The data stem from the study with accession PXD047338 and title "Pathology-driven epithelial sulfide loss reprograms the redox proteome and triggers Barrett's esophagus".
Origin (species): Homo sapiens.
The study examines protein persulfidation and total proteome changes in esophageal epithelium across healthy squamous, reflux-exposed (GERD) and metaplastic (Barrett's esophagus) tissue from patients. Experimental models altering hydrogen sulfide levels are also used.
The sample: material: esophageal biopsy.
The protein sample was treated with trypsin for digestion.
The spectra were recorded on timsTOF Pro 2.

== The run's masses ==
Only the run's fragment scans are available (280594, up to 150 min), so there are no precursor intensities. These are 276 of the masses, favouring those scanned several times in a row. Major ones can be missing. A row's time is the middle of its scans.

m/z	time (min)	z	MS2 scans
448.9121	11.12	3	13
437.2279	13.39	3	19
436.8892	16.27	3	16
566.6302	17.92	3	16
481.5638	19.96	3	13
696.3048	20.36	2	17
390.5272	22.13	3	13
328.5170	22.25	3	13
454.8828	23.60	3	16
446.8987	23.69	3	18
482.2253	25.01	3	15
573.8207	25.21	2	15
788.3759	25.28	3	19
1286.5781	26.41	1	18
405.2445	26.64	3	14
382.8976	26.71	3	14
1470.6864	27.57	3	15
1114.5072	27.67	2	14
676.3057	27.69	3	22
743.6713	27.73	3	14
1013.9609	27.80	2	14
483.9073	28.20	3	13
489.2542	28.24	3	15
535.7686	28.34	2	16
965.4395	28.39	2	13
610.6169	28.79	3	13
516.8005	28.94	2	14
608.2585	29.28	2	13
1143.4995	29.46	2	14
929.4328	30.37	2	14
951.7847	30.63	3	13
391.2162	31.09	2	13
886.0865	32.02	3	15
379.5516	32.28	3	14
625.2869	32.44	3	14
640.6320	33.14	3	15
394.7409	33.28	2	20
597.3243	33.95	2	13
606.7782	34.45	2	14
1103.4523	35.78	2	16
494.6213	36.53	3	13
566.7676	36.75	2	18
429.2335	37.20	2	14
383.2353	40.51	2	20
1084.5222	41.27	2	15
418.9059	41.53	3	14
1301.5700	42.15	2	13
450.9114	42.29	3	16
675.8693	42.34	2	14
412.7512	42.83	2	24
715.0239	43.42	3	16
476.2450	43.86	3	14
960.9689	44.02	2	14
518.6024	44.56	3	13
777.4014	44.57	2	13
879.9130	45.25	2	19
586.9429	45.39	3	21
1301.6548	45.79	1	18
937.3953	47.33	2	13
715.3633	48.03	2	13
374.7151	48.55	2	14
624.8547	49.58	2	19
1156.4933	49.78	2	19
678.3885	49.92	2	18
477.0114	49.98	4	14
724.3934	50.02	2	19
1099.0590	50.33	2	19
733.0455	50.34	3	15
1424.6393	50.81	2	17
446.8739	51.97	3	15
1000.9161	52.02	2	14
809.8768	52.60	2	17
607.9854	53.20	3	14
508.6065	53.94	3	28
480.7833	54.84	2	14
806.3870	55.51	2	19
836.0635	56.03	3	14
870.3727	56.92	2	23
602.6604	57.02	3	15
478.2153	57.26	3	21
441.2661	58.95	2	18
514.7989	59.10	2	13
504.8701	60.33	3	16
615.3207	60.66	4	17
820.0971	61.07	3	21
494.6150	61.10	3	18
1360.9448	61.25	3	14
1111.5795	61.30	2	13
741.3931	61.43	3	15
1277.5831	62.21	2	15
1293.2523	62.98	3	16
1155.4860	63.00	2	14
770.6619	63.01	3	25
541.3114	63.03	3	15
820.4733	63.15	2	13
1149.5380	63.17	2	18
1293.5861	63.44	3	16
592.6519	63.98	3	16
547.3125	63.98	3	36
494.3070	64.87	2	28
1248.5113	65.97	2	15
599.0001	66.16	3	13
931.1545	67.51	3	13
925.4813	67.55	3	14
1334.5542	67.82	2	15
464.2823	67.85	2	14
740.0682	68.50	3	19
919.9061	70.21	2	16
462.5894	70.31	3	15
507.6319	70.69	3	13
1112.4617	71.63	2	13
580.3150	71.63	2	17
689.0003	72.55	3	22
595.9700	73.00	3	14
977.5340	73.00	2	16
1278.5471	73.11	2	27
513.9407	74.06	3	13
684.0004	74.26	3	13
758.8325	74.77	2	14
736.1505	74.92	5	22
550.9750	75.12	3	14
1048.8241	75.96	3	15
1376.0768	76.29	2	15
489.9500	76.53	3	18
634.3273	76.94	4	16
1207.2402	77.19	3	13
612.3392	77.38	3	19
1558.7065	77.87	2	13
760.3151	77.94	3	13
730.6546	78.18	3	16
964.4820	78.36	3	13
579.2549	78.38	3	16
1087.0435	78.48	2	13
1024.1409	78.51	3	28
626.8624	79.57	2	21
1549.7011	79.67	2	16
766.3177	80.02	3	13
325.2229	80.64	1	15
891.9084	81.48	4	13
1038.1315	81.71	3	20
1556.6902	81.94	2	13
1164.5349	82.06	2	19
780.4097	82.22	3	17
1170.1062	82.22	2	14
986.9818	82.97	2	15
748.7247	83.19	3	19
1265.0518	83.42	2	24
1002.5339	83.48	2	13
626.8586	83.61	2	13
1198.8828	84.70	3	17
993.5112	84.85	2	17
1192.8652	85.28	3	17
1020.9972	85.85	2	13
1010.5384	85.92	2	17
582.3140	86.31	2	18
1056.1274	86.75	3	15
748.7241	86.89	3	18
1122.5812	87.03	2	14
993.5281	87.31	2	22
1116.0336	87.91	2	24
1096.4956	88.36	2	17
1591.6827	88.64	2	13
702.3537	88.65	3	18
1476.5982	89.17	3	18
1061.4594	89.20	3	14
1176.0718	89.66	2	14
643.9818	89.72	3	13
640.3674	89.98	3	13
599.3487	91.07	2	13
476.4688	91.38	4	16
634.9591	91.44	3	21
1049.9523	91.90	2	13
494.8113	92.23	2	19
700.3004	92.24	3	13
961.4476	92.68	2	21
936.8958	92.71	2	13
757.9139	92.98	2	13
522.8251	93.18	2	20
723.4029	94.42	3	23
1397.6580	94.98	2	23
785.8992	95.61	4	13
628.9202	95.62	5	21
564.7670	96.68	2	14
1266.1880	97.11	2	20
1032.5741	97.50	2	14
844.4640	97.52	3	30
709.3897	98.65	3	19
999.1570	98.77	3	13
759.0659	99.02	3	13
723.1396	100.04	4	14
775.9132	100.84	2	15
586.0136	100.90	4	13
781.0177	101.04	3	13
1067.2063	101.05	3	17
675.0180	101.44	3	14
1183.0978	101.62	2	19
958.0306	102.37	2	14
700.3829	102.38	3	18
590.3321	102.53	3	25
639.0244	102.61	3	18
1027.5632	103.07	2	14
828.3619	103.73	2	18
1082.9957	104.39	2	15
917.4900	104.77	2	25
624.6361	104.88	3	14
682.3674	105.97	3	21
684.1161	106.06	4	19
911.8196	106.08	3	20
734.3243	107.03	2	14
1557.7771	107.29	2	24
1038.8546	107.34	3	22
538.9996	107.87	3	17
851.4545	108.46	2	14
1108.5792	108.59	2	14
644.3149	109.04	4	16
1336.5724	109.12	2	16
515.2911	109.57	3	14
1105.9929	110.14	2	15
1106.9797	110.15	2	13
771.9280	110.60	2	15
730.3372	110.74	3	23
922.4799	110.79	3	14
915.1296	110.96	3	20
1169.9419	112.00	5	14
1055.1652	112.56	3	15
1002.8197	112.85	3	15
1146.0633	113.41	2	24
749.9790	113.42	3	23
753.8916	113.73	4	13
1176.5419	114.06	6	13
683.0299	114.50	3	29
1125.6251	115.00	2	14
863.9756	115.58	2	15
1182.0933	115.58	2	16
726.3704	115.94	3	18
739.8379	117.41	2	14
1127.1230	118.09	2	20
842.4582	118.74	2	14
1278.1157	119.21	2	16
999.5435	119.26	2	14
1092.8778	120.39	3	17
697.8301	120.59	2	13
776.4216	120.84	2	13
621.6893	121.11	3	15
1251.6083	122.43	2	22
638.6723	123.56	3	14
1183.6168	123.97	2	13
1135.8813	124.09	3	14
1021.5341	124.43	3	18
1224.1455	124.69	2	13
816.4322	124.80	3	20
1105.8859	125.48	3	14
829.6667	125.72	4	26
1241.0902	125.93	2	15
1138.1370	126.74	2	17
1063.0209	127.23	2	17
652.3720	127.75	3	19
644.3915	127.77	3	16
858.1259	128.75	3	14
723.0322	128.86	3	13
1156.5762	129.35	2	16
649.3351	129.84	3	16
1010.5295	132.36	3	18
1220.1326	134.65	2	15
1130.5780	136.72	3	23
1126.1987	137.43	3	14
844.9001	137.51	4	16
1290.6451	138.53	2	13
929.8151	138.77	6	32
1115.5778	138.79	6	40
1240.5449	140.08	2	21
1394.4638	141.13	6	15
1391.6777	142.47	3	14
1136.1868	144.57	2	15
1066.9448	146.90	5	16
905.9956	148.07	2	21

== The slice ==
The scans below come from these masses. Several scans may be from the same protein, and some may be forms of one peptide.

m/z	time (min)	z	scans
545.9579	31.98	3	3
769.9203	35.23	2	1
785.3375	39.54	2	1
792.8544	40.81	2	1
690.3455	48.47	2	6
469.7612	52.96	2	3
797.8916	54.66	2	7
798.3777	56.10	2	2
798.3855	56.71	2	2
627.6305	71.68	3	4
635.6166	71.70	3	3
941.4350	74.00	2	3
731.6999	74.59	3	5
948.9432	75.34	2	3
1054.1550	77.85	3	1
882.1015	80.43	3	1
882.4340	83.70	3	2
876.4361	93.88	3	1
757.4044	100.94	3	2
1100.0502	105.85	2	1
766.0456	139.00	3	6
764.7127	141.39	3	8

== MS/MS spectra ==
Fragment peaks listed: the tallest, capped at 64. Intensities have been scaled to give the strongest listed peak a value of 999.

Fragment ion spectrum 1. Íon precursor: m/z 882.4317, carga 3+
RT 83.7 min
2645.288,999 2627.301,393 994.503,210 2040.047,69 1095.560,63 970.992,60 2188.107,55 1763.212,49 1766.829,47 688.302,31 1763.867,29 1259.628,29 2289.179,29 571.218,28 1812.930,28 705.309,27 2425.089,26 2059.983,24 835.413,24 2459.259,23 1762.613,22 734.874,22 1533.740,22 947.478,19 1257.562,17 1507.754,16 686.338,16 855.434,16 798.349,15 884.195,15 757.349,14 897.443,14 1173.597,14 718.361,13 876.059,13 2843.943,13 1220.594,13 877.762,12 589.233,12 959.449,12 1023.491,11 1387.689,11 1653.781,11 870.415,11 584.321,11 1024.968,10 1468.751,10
Top candidate: QGN[Deamidated]GTFVQTDKPLYTPGQQVYFR, probability 0.85; something unlisted, probability 0.15
Peak annotations: 584.321 y4, 589.233 b6-NH3, 688.302 b7-NH3, 705.309 b7, 734.874 y12(2+), 897.443 y7, 970.992 y16(2+), 994.503 y8, 1095.560 y9, 1257.562 b12-NH3, 1387.689 b13, 1468.751 y12, 1533.740 b14-NH3, 1812.930 y15, 2040.047 y17, 2645.288 prec

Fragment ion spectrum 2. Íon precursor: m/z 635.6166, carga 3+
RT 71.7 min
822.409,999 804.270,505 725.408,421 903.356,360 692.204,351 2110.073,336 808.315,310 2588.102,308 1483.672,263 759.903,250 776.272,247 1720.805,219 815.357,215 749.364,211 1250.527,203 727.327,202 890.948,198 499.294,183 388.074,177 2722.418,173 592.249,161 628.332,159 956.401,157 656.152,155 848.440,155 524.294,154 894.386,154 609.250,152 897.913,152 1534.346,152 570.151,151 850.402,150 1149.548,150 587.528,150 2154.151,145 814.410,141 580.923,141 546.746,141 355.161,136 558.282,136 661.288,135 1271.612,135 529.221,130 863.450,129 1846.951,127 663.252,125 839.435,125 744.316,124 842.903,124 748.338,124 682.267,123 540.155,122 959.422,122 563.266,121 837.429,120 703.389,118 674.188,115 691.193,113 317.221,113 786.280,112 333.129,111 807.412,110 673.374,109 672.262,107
Top candidate: FQM[Oxidation]EDLVYNPEQVPR with an aluminium ion in place of three protons (+23.958 Da) (unlocalised), probability 0.90
Peak annotations: 355.161 PEQ internal, 499.294 y4, 628.332 y5, 691.193 b5, 725.408 y6, 786.280 b6-H2O, 804.270 b6, 815.357 y13(2+), 822.409 y7-NH3, 839.435 y7, 903.356 b7

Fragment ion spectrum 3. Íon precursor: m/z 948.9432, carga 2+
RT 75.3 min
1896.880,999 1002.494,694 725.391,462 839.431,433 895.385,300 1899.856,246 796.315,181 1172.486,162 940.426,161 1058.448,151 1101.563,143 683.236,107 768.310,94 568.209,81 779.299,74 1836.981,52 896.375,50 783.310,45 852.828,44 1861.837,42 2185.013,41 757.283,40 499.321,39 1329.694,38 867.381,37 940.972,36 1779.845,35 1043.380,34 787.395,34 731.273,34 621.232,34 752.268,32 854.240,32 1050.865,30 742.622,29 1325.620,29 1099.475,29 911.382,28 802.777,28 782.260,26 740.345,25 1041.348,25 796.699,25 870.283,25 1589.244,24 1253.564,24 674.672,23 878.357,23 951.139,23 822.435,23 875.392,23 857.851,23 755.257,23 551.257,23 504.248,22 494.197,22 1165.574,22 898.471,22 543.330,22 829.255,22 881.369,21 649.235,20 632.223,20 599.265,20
Compared with scan 2, the neutral mass is about 7.96 Da lighter. Shared peaks include scan 2's y6 and y7. Shifted by that mass: that scan's b5 to 683.236, b6 to 796.315, b7 to 895.385.
Top candidate: FQM[Dioxidation]EDLVYNPEQVPR, probability 0.90
Peak annotations: 568.209 b4, 683.236 b5, 725.391 y6, 779.299 b6-NH3, 796.315 b6, 839.431 y7, 875.392 y14(2+), 878.357 b7-NH3, 895.385 b7, 940.426 prec-NH3(2+), 1002.494 y8, 1058.448 b8, 1101.563 y9, 1172.486 b9, 1329.694 y11, 1896.880 prec

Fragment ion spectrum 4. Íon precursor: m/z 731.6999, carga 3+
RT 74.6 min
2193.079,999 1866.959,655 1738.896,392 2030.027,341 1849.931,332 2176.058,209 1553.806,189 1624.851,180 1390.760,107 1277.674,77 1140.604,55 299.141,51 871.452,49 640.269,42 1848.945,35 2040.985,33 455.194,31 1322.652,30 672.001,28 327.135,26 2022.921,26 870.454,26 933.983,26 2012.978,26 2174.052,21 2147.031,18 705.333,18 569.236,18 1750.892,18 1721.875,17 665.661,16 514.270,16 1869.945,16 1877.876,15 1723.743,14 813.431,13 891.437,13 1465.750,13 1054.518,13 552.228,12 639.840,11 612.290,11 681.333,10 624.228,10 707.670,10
Top candidate: YYQNAYLHLRPFYSTTR, probability 0.99
Peak annotations: 299.141 a2, 327.135 b2, 455.194 b3, 514.270 y8(2+), 569.236 b4, 640.269 b5, 933.983 y15(2+), 1140.604 y9, 1277.674 y10, 1322.652 b10, 1390.760 y11, 1553.806 y12, 1624.851 y13, 1721.875 y14-NH3, 1738.896 y14, 1848.945 y15-H2O, 1849.931 y15-NH3, 1866.959 y15, 2012.978 y16-NH3, 2030.027 y16, 2193.079 prec

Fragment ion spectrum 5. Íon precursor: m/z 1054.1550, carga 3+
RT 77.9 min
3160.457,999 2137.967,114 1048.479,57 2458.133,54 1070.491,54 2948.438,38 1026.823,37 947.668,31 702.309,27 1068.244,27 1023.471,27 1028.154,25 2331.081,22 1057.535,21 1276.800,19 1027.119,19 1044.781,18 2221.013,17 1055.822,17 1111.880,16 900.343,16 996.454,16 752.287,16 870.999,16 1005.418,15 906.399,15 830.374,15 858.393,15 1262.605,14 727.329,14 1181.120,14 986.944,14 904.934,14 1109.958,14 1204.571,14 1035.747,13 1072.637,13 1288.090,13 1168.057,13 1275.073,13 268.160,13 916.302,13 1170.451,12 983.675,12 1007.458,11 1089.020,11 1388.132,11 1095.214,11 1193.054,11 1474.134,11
Top candidate: IVTM[Oxidation]DSNFVPVNDKYSM[Dioxidation]VELQDPNSNR, probability 0.35; something unlisted, probability 0.65
Peak annotations: 702.309 y6, 830.374 y7, 904.934 b16-H2O(2+), 906.399 b8-H2O, 986.944 b17-NH3(2+), 1023.471 b9, 1048.479 prec-NH3(3+), 2137.967 y18, 2331.081 b20

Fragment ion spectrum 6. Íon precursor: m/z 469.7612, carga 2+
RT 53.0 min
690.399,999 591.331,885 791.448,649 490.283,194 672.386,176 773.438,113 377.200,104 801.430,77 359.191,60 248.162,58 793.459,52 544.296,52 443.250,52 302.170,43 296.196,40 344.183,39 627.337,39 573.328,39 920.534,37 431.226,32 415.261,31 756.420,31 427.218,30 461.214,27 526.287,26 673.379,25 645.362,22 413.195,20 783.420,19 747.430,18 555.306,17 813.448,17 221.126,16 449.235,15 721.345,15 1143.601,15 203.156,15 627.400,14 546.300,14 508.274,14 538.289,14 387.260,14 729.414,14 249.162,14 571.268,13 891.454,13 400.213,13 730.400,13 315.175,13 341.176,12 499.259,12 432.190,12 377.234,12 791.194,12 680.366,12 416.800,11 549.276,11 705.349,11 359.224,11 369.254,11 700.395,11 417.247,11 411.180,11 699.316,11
Top candidate: FTVTLETK, probability 0.99
Peak annotations: 221.126 a2, 248.162 y2, 302.170 TVT internal, 359.191 y3-H2O, 377.200 y3, 431.226 b4-H2O, 443.250 VTLE internal, 449.235 b4, 490.283 y4, 573.328 y5-H2O, 591.331 y5, 672.386 y6-H2O, 673.379 y6-NH3, 690.399 y6, 773.438 y7-H2O, 791.448 y7

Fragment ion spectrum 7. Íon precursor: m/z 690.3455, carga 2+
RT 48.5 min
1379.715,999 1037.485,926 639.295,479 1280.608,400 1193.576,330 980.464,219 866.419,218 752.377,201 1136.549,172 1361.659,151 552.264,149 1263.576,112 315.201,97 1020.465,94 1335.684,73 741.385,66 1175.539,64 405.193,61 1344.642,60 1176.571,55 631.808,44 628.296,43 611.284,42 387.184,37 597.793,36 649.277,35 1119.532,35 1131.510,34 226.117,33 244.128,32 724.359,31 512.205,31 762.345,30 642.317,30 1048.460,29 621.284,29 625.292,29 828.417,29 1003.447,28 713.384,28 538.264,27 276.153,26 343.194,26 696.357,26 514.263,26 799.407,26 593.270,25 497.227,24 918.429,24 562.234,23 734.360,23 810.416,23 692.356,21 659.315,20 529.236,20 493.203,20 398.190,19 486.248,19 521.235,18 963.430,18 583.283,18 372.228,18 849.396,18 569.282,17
Top candidate: VSGVGNNISFEEK, probability 0.99
Peak annotations: 226.117 b3-H2O, 244.128 b3, 276.153 y2, 315.201 a4, 343.194 b4, 387.184 y3-H2O, 405.193 y3, 497.227 b6-NH3, 514.263 b6, 552.264 y4, 611.284 b7-NH3, 621.284 y5-H2O, 628.296 b7, 631.808 y12-H2O(2+), 639.295 y5, 724.359 b8-NH3, 734.360 y6-H2O, 741.385 b8, 752.377 y6, 810.416 b9-H2O, 828.417 b9, 849.396 y7-NH3, 866.419 y7, 963.430 y8-NH3, 980.464 y8, 1020.465 y9-NH3, 1037.485 y9, 1119.532 y10-NH3, 1136.549 y10, 1193.576 y11, 1263.576 y12-NH3, 1280.608 y12

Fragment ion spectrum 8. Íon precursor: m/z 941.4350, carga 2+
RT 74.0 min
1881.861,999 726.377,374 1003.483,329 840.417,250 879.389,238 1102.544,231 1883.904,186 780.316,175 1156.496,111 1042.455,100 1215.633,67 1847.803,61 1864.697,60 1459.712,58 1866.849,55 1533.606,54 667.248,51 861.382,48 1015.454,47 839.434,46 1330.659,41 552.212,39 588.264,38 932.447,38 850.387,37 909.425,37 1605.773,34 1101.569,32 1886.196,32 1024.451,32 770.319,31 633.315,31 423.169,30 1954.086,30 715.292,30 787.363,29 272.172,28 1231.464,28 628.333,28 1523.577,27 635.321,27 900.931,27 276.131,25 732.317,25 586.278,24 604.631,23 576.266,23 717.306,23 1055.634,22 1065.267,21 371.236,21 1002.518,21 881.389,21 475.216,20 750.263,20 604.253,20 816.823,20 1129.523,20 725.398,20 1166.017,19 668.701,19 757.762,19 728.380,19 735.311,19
Top candidate: FQM[Oxidation]EDLVYNPEQ[Deamidated]VPR, probability 0.75; something unlisted, probability 0.25
Peak annotations: 272.172 y2, 276.131 b2, 371.236 y3, 423.169 b3, 552.212 b4, 726.377 y6, 780.316 b6, 840.417 y7, 861.382 b7-H2O, 879.389 b7, 1003.483 y8, 1024.451 b8-H2O, 1042.455 b8, 1102.544 y9, 1156.496 b9, 1215.633 y10, 1330.659 y11, 1459.712 y12, 1881.861 prec

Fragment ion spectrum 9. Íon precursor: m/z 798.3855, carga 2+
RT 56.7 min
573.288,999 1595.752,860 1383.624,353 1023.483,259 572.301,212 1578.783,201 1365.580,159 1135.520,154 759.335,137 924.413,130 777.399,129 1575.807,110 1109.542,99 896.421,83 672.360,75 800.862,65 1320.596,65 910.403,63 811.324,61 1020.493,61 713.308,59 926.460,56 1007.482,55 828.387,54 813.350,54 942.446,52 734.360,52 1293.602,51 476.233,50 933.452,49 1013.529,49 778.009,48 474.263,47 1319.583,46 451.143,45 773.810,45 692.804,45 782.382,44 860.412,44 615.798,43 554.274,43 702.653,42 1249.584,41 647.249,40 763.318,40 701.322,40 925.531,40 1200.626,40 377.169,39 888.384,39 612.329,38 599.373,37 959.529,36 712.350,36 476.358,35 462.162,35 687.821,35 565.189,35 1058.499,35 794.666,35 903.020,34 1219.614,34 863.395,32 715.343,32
Top candidate: IVTM[Oxidation]DSNFVPVN[Deamidated]DK, probability 0.90
Peak annotations: 377.169 y3, 476.233 y4, 573.288 y5, 672.360 y6, 759.335 b7-H2O, 860.412 b8-CH4SO, 896.421 a8, 924.413 b8, 933.452 y8, 1020.493 y9, 1023.483 b9, 1135.520 y10, 1219.614 b11, 1365.580 y12-H2O, 1383.624 y12

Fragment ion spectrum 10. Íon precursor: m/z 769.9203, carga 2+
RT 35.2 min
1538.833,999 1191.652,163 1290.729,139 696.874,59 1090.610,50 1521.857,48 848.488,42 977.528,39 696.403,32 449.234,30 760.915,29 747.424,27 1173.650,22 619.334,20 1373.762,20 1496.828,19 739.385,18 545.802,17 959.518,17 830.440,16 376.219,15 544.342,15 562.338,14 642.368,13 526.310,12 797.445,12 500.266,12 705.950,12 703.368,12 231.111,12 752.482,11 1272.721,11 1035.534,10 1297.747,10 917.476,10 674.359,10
Against scan 6, this peptide measures about 600.32 Da heavier. The peaks in common include scan 6's b4. Shifted by that mass: that scan's y2 to 848.488 (y7 here), y3 to 977.528 (y8 here), y4 to 1090.610 (y9 here), y5 to 1191.652 (y10 here), y6 to 1290.729 (y11 here).
Top candidate: FTVTLETKDKTQK, probability 0.99
Peak annotations: 231.111 b2-H2O, 376.219 y3, 449.234 b4, 545.802 y9(2+), 619.334 y5, 696.403 y12(2+), 696.874 b12(2+), 747.424 y6, 760.915 prec-H2O(2+), 848.488 y7, 959.518 y8-H2O, 977.528 y8, 1035.534 b9, 1090.610 y9, 1173.650 y10-H2O, 1191.652 y10, 1272.721 y11-H2O, 1290.729 y11, 1373.762 y12-H2O, 1538.833 prec

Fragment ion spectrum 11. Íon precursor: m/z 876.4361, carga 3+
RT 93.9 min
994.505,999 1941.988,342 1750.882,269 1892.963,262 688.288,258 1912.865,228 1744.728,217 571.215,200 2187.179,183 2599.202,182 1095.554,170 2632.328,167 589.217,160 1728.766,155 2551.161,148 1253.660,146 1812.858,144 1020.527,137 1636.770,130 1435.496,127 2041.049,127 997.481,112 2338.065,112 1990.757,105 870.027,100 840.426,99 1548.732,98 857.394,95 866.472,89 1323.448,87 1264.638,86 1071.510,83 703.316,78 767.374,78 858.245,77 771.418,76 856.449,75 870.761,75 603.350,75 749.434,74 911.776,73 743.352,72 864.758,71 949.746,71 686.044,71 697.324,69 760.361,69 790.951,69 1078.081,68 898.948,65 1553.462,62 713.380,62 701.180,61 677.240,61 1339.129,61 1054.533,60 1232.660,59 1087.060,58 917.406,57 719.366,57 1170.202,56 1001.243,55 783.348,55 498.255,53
Top candidate: [Gln->pyro-Glu]-QGNGTFVQTDKPLYTPGQQVYFR, probability 0.60; something unlisted, probability 0.40
Peak annotations: 571.215 b6-NH3, 840.426 y6, 856.449 y14(2+), 870.761 prec-NH3(3+), 994.505 y8, 1020.527 y17(2+), 1095.554 y9

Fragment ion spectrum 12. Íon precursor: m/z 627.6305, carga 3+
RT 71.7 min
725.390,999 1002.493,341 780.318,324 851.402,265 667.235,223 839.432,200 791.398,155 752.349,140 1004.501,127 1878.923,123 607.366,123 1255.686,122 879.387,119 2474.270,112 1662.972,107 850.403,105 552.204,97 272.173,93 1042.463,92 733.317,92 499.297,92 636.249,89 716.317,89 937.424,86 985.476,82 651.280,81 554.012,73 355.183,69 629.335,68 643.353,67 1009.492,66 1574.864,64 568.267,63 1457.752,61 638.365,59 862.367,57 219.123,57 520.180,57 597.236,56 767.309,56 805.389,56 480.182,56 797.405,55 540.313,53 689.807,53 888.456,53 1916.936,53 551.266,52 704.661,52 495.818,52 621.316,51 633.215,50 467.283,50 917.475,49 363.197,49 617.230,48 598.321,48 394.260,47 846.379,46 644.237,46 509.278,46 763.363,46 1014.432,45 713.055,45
Against scan 2, this peptide measures about 23.96 Da lighter. Shared peaks include scan 2's y4 and y7. Shifted by that mass: scan 2's b5 to 667.235, b6 to 780.318, b7 to 879.387.
Top candidate: FQM[Oxidation]EDLVYNPEQVPR, probability 0.99
Peak annotations: 272.173 y2, 363.197 y6(2+), 499.297 y4, 552.204 b4, 667.235 b5, 716.317 b6-CH4SO, 725.390 y6, 780.318 b6, 839.432 y7, 862.367 b7-NH3, 879.387 b7, 985.476 y8-NH3, 1002.493 y8

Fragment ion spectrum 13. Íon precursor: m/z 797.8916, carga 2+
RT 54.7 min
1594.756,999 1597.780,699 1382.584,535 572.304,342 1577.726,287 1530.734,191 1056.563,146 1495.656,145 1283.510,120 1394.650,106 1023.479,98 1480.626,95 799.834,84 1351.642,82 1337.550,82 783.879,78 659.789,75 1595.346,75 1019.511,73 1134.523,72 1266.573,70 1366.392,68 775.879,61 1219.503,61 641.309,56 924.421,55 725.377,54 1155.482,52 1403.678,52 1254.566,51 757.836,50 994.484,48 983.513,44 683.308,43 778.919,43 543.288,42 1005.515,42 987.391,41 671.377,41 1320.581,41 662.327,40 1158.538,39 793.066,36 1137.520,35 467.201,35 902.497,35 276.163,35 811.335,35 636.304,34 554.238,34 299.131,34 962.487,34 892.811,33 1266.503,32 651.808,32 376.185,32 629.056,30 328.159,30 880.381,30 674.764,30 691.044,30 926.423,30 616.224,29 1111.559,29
Compared with scan 9, this peptide measures about 0.99 Da lighter. Recurring here: scan 9's b8 and b9. Shifted by that mass: that scan's y3 to 376.185, y5 to 572.304, y6 to 671.377, y9 to 1019.511, y10 to 1134.523.
Top candidate: IVTM[Oxidation]DSNFVPVNDK, probability 0.90
Peak annotations: 376.185 y3, 572.304 y5, 671.377 y6, 683.308 y12-NH3(2+), 924.421 b8, 1019.511 y9, 1023.479 b9, 1134.523 y10

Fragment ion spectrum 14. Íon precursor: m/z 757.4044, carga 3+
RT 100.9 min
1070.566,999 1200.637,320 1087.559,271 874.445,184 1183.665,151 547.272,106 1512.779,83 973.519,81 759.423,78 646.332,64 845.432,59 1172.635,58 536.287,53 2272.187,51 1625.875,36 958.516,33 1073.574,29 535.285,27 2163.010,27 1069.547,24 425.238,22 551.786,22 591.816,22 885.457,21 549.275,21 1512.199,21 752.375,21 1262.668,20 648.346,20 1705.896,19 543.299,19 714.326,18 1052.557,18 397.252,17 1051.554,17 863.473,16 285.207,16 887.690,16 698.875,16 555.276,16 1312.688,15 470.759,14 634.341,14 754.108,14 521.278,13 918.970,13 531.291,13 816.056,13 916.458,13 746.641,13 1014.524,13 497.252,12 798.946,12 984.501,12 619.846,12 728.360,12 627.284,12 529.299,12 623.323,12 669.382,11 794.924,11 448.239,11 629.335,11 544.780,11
Top candidate: GKVASESVSLELPVDIVPDSTK, probability 0.90
Peak annotations: 425.238 LPVD internal, 470.759 b10-H2O(2+), 535.285 b11-H2O(2+), 547.272 y5, 555.276 b6-NH3, 591.816 b12-H2O(2+), 646.332 y6, 648.346 y12-NH3(2+), 698.875 b14(2+), 759.423 y7, 845.432 b9, 874.445 y8, 958.516 b10, 973.519 y9, 984.501 y19-H2O(2+), 1052.557 y10-H2O, 1069.547 b11-H2O, 1070.566 y10, 1087.559 b11, 1183.665 y11, 1200.637 b12, 1312.688 y12, 1512.779 y14, 1705.896 b17-H2O

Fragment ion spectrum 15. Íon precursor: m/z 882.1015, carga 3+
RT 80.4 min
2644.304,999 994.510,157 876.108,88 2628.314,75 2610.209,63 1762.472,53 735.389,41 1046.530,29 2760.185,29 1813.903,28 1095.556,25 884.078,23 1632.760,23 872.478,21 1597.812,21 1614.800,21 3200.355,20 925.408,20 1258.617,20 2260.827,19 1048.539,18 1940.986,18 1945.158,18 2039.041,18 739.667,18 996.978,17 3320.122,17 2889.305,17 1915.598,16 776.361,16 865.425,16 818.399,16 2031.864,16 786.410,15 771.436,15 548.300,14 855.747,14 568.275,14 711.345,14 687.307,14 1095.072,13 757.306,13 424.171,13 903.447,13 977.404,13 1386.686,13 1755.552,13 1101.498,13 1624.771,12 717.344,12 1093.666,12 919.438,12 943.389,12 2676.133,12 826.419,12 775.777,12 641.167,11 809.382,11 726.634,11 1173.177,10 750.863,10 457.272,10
Compared with scan 1, the neutral mass is about 0.99 Da lighter. The peaks in common include that scan's y8 and y9. Shifted by that mass: that scan's b13 to 1386.686.
Top candidate: QGNGTFVQTDKPLYTPGQQVYFR, probability 0.60; something unlisted, probability 0.40
Peak annotations: 687.307 b7-NH3, 865.425 b16-H2O(2+), 876.108 prec-H2O(3+), 994.510 y8, 1095.556 y9, 1258.617 y10, 1386.686 b13, 1940.986 y16, 2644.304 prec

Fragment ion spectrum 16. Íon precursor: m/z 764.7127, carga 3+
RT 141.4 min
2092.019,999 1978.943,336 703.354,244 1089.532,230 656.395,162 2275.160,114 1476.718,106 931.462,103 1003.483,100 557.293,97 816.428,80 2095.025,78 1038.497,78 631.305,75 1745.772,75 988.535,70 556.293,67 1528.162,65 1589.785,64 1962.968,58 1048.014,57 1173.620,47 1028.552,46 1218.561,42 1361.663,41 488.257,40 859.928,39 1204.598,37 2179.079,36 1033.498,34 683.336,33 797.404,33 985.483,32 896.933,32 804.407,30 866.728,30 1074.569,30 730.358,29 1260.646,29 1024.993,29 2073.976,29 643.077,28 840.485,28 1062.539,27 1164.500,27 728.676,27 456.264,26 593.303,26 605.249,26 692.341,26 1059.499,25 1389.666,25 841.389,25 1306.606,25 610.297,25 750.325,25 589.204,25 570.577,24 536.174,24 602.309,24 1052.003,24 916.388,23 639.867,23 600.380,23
Top candidate: SIIWRPSFSEGTDLFSFFR, probability 0.99
Peak annotations: 488.257 RPSF internal, 556.293 y4, 593.303 b10-H2O(2+), 602.309 b10(2+), 656.395 b5, 703.354 y5, 730.358 b13-NH3(2+), 816.428 y6, 840.485 b7, 859.928 b15-H2O(2+), 896.933 y15(2+), 931.462 y7, 1059.499 b18(2+), 1074.569 b9, 1089.532 y9, 1218.561 y10, 1260.646 b11, 1361.663 b12, 1476.718 b13, 1589.785 b14, 1978.943 y16, 2092.019 y17

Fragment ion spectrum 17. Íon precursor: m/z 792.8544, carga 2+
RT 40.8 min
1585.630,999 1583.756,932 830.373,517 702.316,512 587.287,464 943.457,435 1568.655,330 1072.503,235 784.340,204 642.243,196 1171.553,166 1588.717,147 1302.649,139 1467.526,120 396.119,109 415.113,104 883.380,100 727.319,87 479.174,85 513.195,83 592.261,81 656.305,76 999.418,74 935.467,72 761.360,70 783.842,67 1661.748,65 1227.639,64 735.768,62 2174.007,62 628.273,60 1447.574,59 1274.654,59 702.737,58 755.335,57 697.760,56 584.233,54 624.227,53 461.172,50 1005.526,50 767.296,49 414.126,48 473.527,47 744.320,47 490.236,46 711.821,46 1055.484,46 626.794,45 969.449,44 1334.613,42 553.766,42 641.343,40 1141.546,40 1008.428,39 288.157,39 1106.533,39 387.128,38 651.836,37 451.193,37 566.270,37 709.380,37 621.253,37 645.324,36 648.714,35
Top candidate: YSM[Dioxidation]VELQDPNSNR, probability 0.90
Peak annotations: 396.119 b3-H2O, 414.126 b3, 490.236 y4, 513.195 b4, 587.287 y5, 624.227 b5-H2O, 642.243 b5, 702.316 y6, 755.335 b6, 783.842 prec-H2O(2+), 784.340 prec-NH3(2+), 830.373 y7, 883.380 b7, 943.457 y8, 1055.484 y9-NH3, 1072.503 y9, 1171.553 y10, 1334.613 y11

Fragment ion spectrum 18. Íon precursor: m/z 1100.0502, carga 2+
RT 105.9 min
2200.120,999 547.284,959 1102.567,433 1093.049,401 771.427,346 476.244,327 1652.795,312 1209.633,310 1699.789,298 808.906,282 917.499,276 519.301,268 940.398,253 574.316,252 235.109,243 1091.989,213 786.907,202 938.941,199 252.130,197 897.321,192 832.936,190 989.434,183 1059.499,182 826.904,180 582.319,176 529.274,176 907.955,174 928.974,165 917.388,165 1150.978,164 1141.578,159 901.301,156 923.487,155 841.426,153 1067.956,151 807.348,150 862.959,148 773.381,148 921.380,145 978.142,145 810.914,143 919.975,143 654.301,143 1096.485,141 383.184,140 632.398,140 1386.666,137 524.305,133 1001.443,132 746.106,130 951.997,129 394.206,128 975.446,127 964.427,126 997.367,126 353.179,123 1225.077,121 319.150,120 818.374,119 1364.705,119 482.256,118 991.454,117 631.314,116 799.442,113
Top candidate: SFQLAPEAM[Oxidation]LGTYTVAVAEGK, probability 0.50; something unlisted, probability 0.50
Peak annotations: 235.109 b2, 476.244 b4, 529.274 b5-H2O, 547.284 b5, 574.316 y6, 773.381 b7, 826.904 y16(2+), 991.454 b9, 1652.795 y16

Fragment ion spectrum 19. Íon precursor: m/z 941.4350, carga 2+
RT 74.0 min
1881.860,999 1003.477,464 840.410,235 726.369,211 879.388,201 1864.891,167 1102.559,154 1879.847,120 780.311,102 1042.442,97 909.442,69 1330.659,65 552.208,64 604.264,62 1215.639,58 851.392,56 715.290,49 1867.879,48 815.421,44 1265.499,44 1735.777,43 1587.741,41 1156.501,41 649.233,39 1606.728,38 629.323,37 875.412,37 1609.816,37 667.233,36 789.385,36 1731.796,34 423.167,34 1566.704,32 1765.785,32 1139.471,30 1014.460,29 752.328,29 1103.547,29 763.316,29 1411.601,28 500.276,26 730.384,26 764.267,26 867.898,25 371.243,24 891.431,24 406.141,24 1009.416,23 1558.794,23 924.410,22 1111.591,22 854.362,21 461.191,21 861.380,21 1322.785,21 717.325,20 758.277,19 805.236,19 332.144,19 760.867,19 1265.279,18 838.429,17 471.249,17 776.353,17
Relative to scan 12, the neutral mass is about 0.99 Da heavier. Shared peaks include scan 12's b4, b5, b6 and b7. Shifted by that mass: scan 12's y4 to 500.276, y6 to 726.369, y7 to 840.410, y8 to 1003.477.
Top candidate: FQM[Oxidation]EDLVYNPEQ[Deamidated]VPR, probability 0.98
Peak annotations: 371.243 y3, 406.141 b3-NH3, 423.167 b3, 500.276 y4, 552.208 b4, 629.323 y5, 649.233 b5-H2O, 667.233 b5, 726.369 y6, 752.328 a6, 780.311 b6, 840.410 y7, 851.392 a7, 861.380 b7-H2O, 867.898 y14(2+), 879.388 b7, 1003.477 y8, 1014.460 a8, 1042.442 b8, 1102.559 y9, 1139.471 b9-NH3, 1156.501 b9, 1215.639 y10, 1330.659 y11, 1606.728 y13, 1881.860 prec

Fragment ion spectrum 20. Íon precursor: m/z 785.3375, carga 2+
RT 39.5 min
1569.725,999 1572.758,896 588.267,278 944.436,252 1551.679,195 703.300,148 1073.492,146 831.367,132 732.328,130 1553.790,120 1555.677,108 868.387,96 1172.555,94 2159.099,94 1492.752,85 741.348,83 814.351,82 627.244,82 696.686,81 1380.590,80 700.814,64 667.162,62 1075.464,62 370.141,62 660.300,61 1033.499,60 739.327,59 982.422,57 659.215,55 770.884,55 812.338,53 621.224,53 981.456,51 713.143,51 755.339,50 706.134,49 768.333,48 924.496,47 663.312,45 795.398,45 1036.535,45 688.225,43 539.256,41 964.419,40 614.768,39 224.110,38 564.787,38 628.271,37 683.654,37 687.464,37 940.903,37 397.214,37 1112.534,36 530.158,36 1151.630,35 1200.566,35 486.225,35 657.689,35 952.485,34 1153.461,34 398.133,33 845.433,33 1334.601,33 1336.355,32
Top candidate: YSM[Oxidation]VELQDPNSN[Deamidated]R, probability 0.55; YSM[Oxidation]VELQDPN[Deamidated]SNR, probability 0.40
Peak annotations for the leading candidate: 370.141 a3, 398.133 b3, 588.267 y5, 660.300 y11(2+), 703.300 y6, 739.327 b6, 831.367 y7, 944.436 y8, 964.419 b8-H2O, 982.422 b8, 1073.492 y9, 1172.555 y10

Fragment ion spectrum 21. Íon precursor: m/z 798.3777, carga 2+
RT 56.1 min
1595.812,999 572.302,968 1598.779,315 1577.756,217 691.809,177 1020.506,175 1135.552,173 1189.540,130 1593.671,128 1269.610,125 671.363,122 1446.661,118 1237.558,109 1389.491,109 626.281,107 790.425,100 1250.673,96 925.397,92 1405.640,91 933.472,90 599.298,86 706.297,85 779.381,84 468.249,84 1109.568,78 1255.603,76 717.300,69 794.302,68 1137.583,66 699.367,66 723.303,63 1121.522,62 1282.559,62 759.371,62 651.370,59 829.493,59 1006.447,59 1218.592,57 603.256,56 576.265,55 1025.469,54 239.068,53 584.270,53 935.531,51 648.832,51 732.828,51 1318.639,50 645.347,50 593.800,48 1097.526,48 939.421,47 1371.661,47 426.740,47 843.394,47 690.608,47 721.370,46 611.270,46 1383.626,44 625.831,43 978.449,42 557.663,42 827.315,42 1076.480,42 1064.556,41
Same precursor as scan 9. A modification may sit on another residue here, which would move the fragments between the two sites. Recurring here: scan 9's y8, y9 and y12.
Top candidate: IVTM[Oxidation]DSN[Deamidated]FVPVNDK, probability 0.95
Peak annotations: 572.302 y5, 576.265 b5, 671.363 y6, 732.828 y13-H2O(2+), 925.397 b8, 933.472 y8, 1006.447 b9-H2O, 1020.506 y9, 1121.522 b10, 1282.559 y11, 1383.626 y12

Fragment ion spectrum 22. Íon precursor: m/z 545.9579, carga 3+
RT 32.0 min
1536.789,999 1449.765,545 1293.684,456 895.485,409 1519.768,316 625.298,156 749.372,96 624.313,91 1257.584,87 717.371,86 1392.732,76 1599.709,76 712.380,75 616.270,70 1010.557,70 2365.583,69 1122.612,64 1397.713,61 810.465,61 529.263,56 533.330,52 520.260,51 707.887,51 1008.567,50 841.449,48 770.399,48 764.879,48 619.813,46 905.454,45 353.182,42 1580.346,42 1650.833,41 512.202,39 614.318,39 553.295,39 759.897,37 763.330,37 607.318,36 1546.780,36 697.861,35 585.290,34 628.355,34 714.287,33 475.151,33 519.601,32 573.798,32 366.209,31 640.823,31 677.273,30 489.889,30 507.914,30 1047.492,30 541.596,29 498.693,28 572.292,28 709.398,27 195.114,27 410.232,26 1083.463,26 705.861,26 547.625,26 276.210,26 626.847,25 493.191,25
Compared with scan 7, this peptide measures about 256.18 Da heavier. Shifted by that mass: scan 7's y5 to 895.485 (y7 here), y6 to 1008.567 (y8 here), y7 to 1122.612 (y9 here), y9 to 1293.684 (y11 here), y10 to 1392.732 (y12 here).
Top candidate: VSGVGNNISFEEKKK, probability 0.99
Peak annotations: 493.191 SFEE internal, 553.295 y9-NH3(2+), 759.897 y14-H2O(2+), 895.485 y7, 1008.567 y8, 1122.612 y9, 1293.684 y11, 1392.732 y12, 1449.765 y13, 1519.768 y14-NH3, 1536.789 y14

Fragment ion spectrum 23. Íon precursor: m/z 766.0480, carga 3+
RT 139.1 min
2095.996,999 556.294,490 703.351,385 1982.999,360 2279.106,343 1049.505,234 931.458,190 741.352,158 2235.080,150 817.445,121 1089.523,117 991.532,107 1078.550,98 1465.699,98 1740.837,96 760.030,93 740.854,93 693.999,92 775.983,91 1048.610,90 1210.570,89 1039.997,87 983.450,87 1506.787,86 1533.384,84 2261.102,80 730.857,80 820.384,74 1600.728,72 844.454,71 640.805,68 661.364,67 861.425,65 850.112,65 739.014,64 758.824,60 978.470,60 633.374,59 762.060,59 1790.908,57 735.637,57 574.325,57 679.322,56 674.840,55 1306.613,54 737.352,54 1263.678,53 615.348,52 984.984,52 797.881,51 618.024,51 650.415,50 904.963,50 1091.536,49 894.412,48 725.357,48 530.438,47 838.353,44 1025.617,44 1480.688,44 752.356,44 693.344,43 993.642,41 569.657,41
Compared with scan 16, this peptide measures about 4.01 Da heavier. Recurring here: that scan's y4, y5, y7 and y9. Shifted by that mass: that scan's y17 to 2095.996.
Top candidate: SIIW[Trp->Kynurenin]RPSFSEGTDLFSFFR, probability 0.80; something unlisted, probability 0.20
Peak annotations: 556.294 y4, 703.351 y5, 740.854 b13(2+), 741.352 b13(2+) M+1, 760.030 prec-H2O(3+), 844.454 b7, 931.458 y7, 983.450 y16-NH3(2+), 991.532 b8, 1039.997 y17-NH3(2+), 1078.550 b9, 1089.523 y9, 1480.688 b13, 1740.837 b15, 2095.996 y17

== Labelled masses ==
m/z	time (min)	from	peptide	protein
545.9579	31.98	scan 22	VSGVGNNISFEEKKK	A2ML1
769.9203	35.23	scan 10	FTVTLETKDKTQK	A2ML1
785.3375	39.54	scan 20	YSM[Oxidation]VELQDPNSN[Deamidated]R (site uncertain)	A2ML1
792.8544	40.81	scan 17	YSM[Dioxidation]VELQDPNSNR	A2ML1
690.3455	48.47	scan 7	VSGVGNNISFEEK	A2ML1
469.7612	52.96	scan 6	FTVTLETK	A2ML1
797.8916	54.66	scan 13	IVTM[Oxidation]DSNFVPVNDK	A2ML1
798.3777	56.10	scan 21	IVTM[Oxidation]DSN[Deamidated]FVPVNDK	A2ML1
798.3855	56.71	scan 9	IVTM[Oxidation]DSNFVPVN[Deamidated]DK	A2ML1
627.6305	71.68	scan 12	FQM[Oxidation]EDLVYNPEQVPR	A2ML1
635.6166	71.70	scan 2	FQM[Oxidation]EDLVYNPEQVPR plus an aluminium ion in place of three protons (+23.958 Da), site not determined	A2ML1
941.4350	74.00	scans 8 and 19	FQM[Oxidation]EDLVYNPEQ[Deamidated]VPR	A2ML1
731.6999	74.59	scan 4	YYQNAYLHLRPFYSTTR	A2ML1
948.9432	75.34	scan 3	FQM[Dioxidation]EDLVYNPEQVPR	A2ML1
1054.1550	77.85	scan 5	IVTM[Oxidation]DSNFVPVNDKYSM[Dioxidation]VELQDPNSNR (only a guess)	A2ML1, if the peptide is right
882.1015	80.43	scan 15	QGNGTFVQTDKPLYTPGQQVYFR (uncertain)	A2ML1, if the peptide is right
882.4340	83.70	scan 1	QGN[Deamidated]GTFVQTDKPLYTPGQQVYFR	A2ML1
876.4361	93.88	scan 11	[Gln->pyro-Glu]-QGNGTFVQTDKPLYTPGQQVYFR (uncertain)	A2ML1, if the peptide is right
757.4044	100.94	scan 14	GKVASESVSLELPVDIVPDSTK	A2ML1
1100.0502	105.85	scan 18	SFQLAPEAM[Oxidation]LGTYTVAVAEGK (uncertain)	A2ML1, if the peptide is right
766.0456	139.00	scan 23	SIIW[Trp->Kynurenin]RPSFSEGTDLFSFFR (uncertain)	A2ML1, if the peptide is right
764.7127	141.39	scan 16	SIIWRPSFSEGTDLFSFFR	A2ML1

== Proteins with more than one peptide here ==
- Scans 1, 2, 3, 4, 6, 7, 9, 10, 12, 13, 14, 16, 17, 19, 20, 21 and 22: 11 peptides of Alpha-2-macroglobulin-like protein 1 (A2ML1, A8K2U0). These scans cover residues 52-64, 98-112, 118-167, 419-450, 658-676 and 922-943 of its 1454 residues. Scans 5, 8, 11, 15, 18 and 23 may belong here too.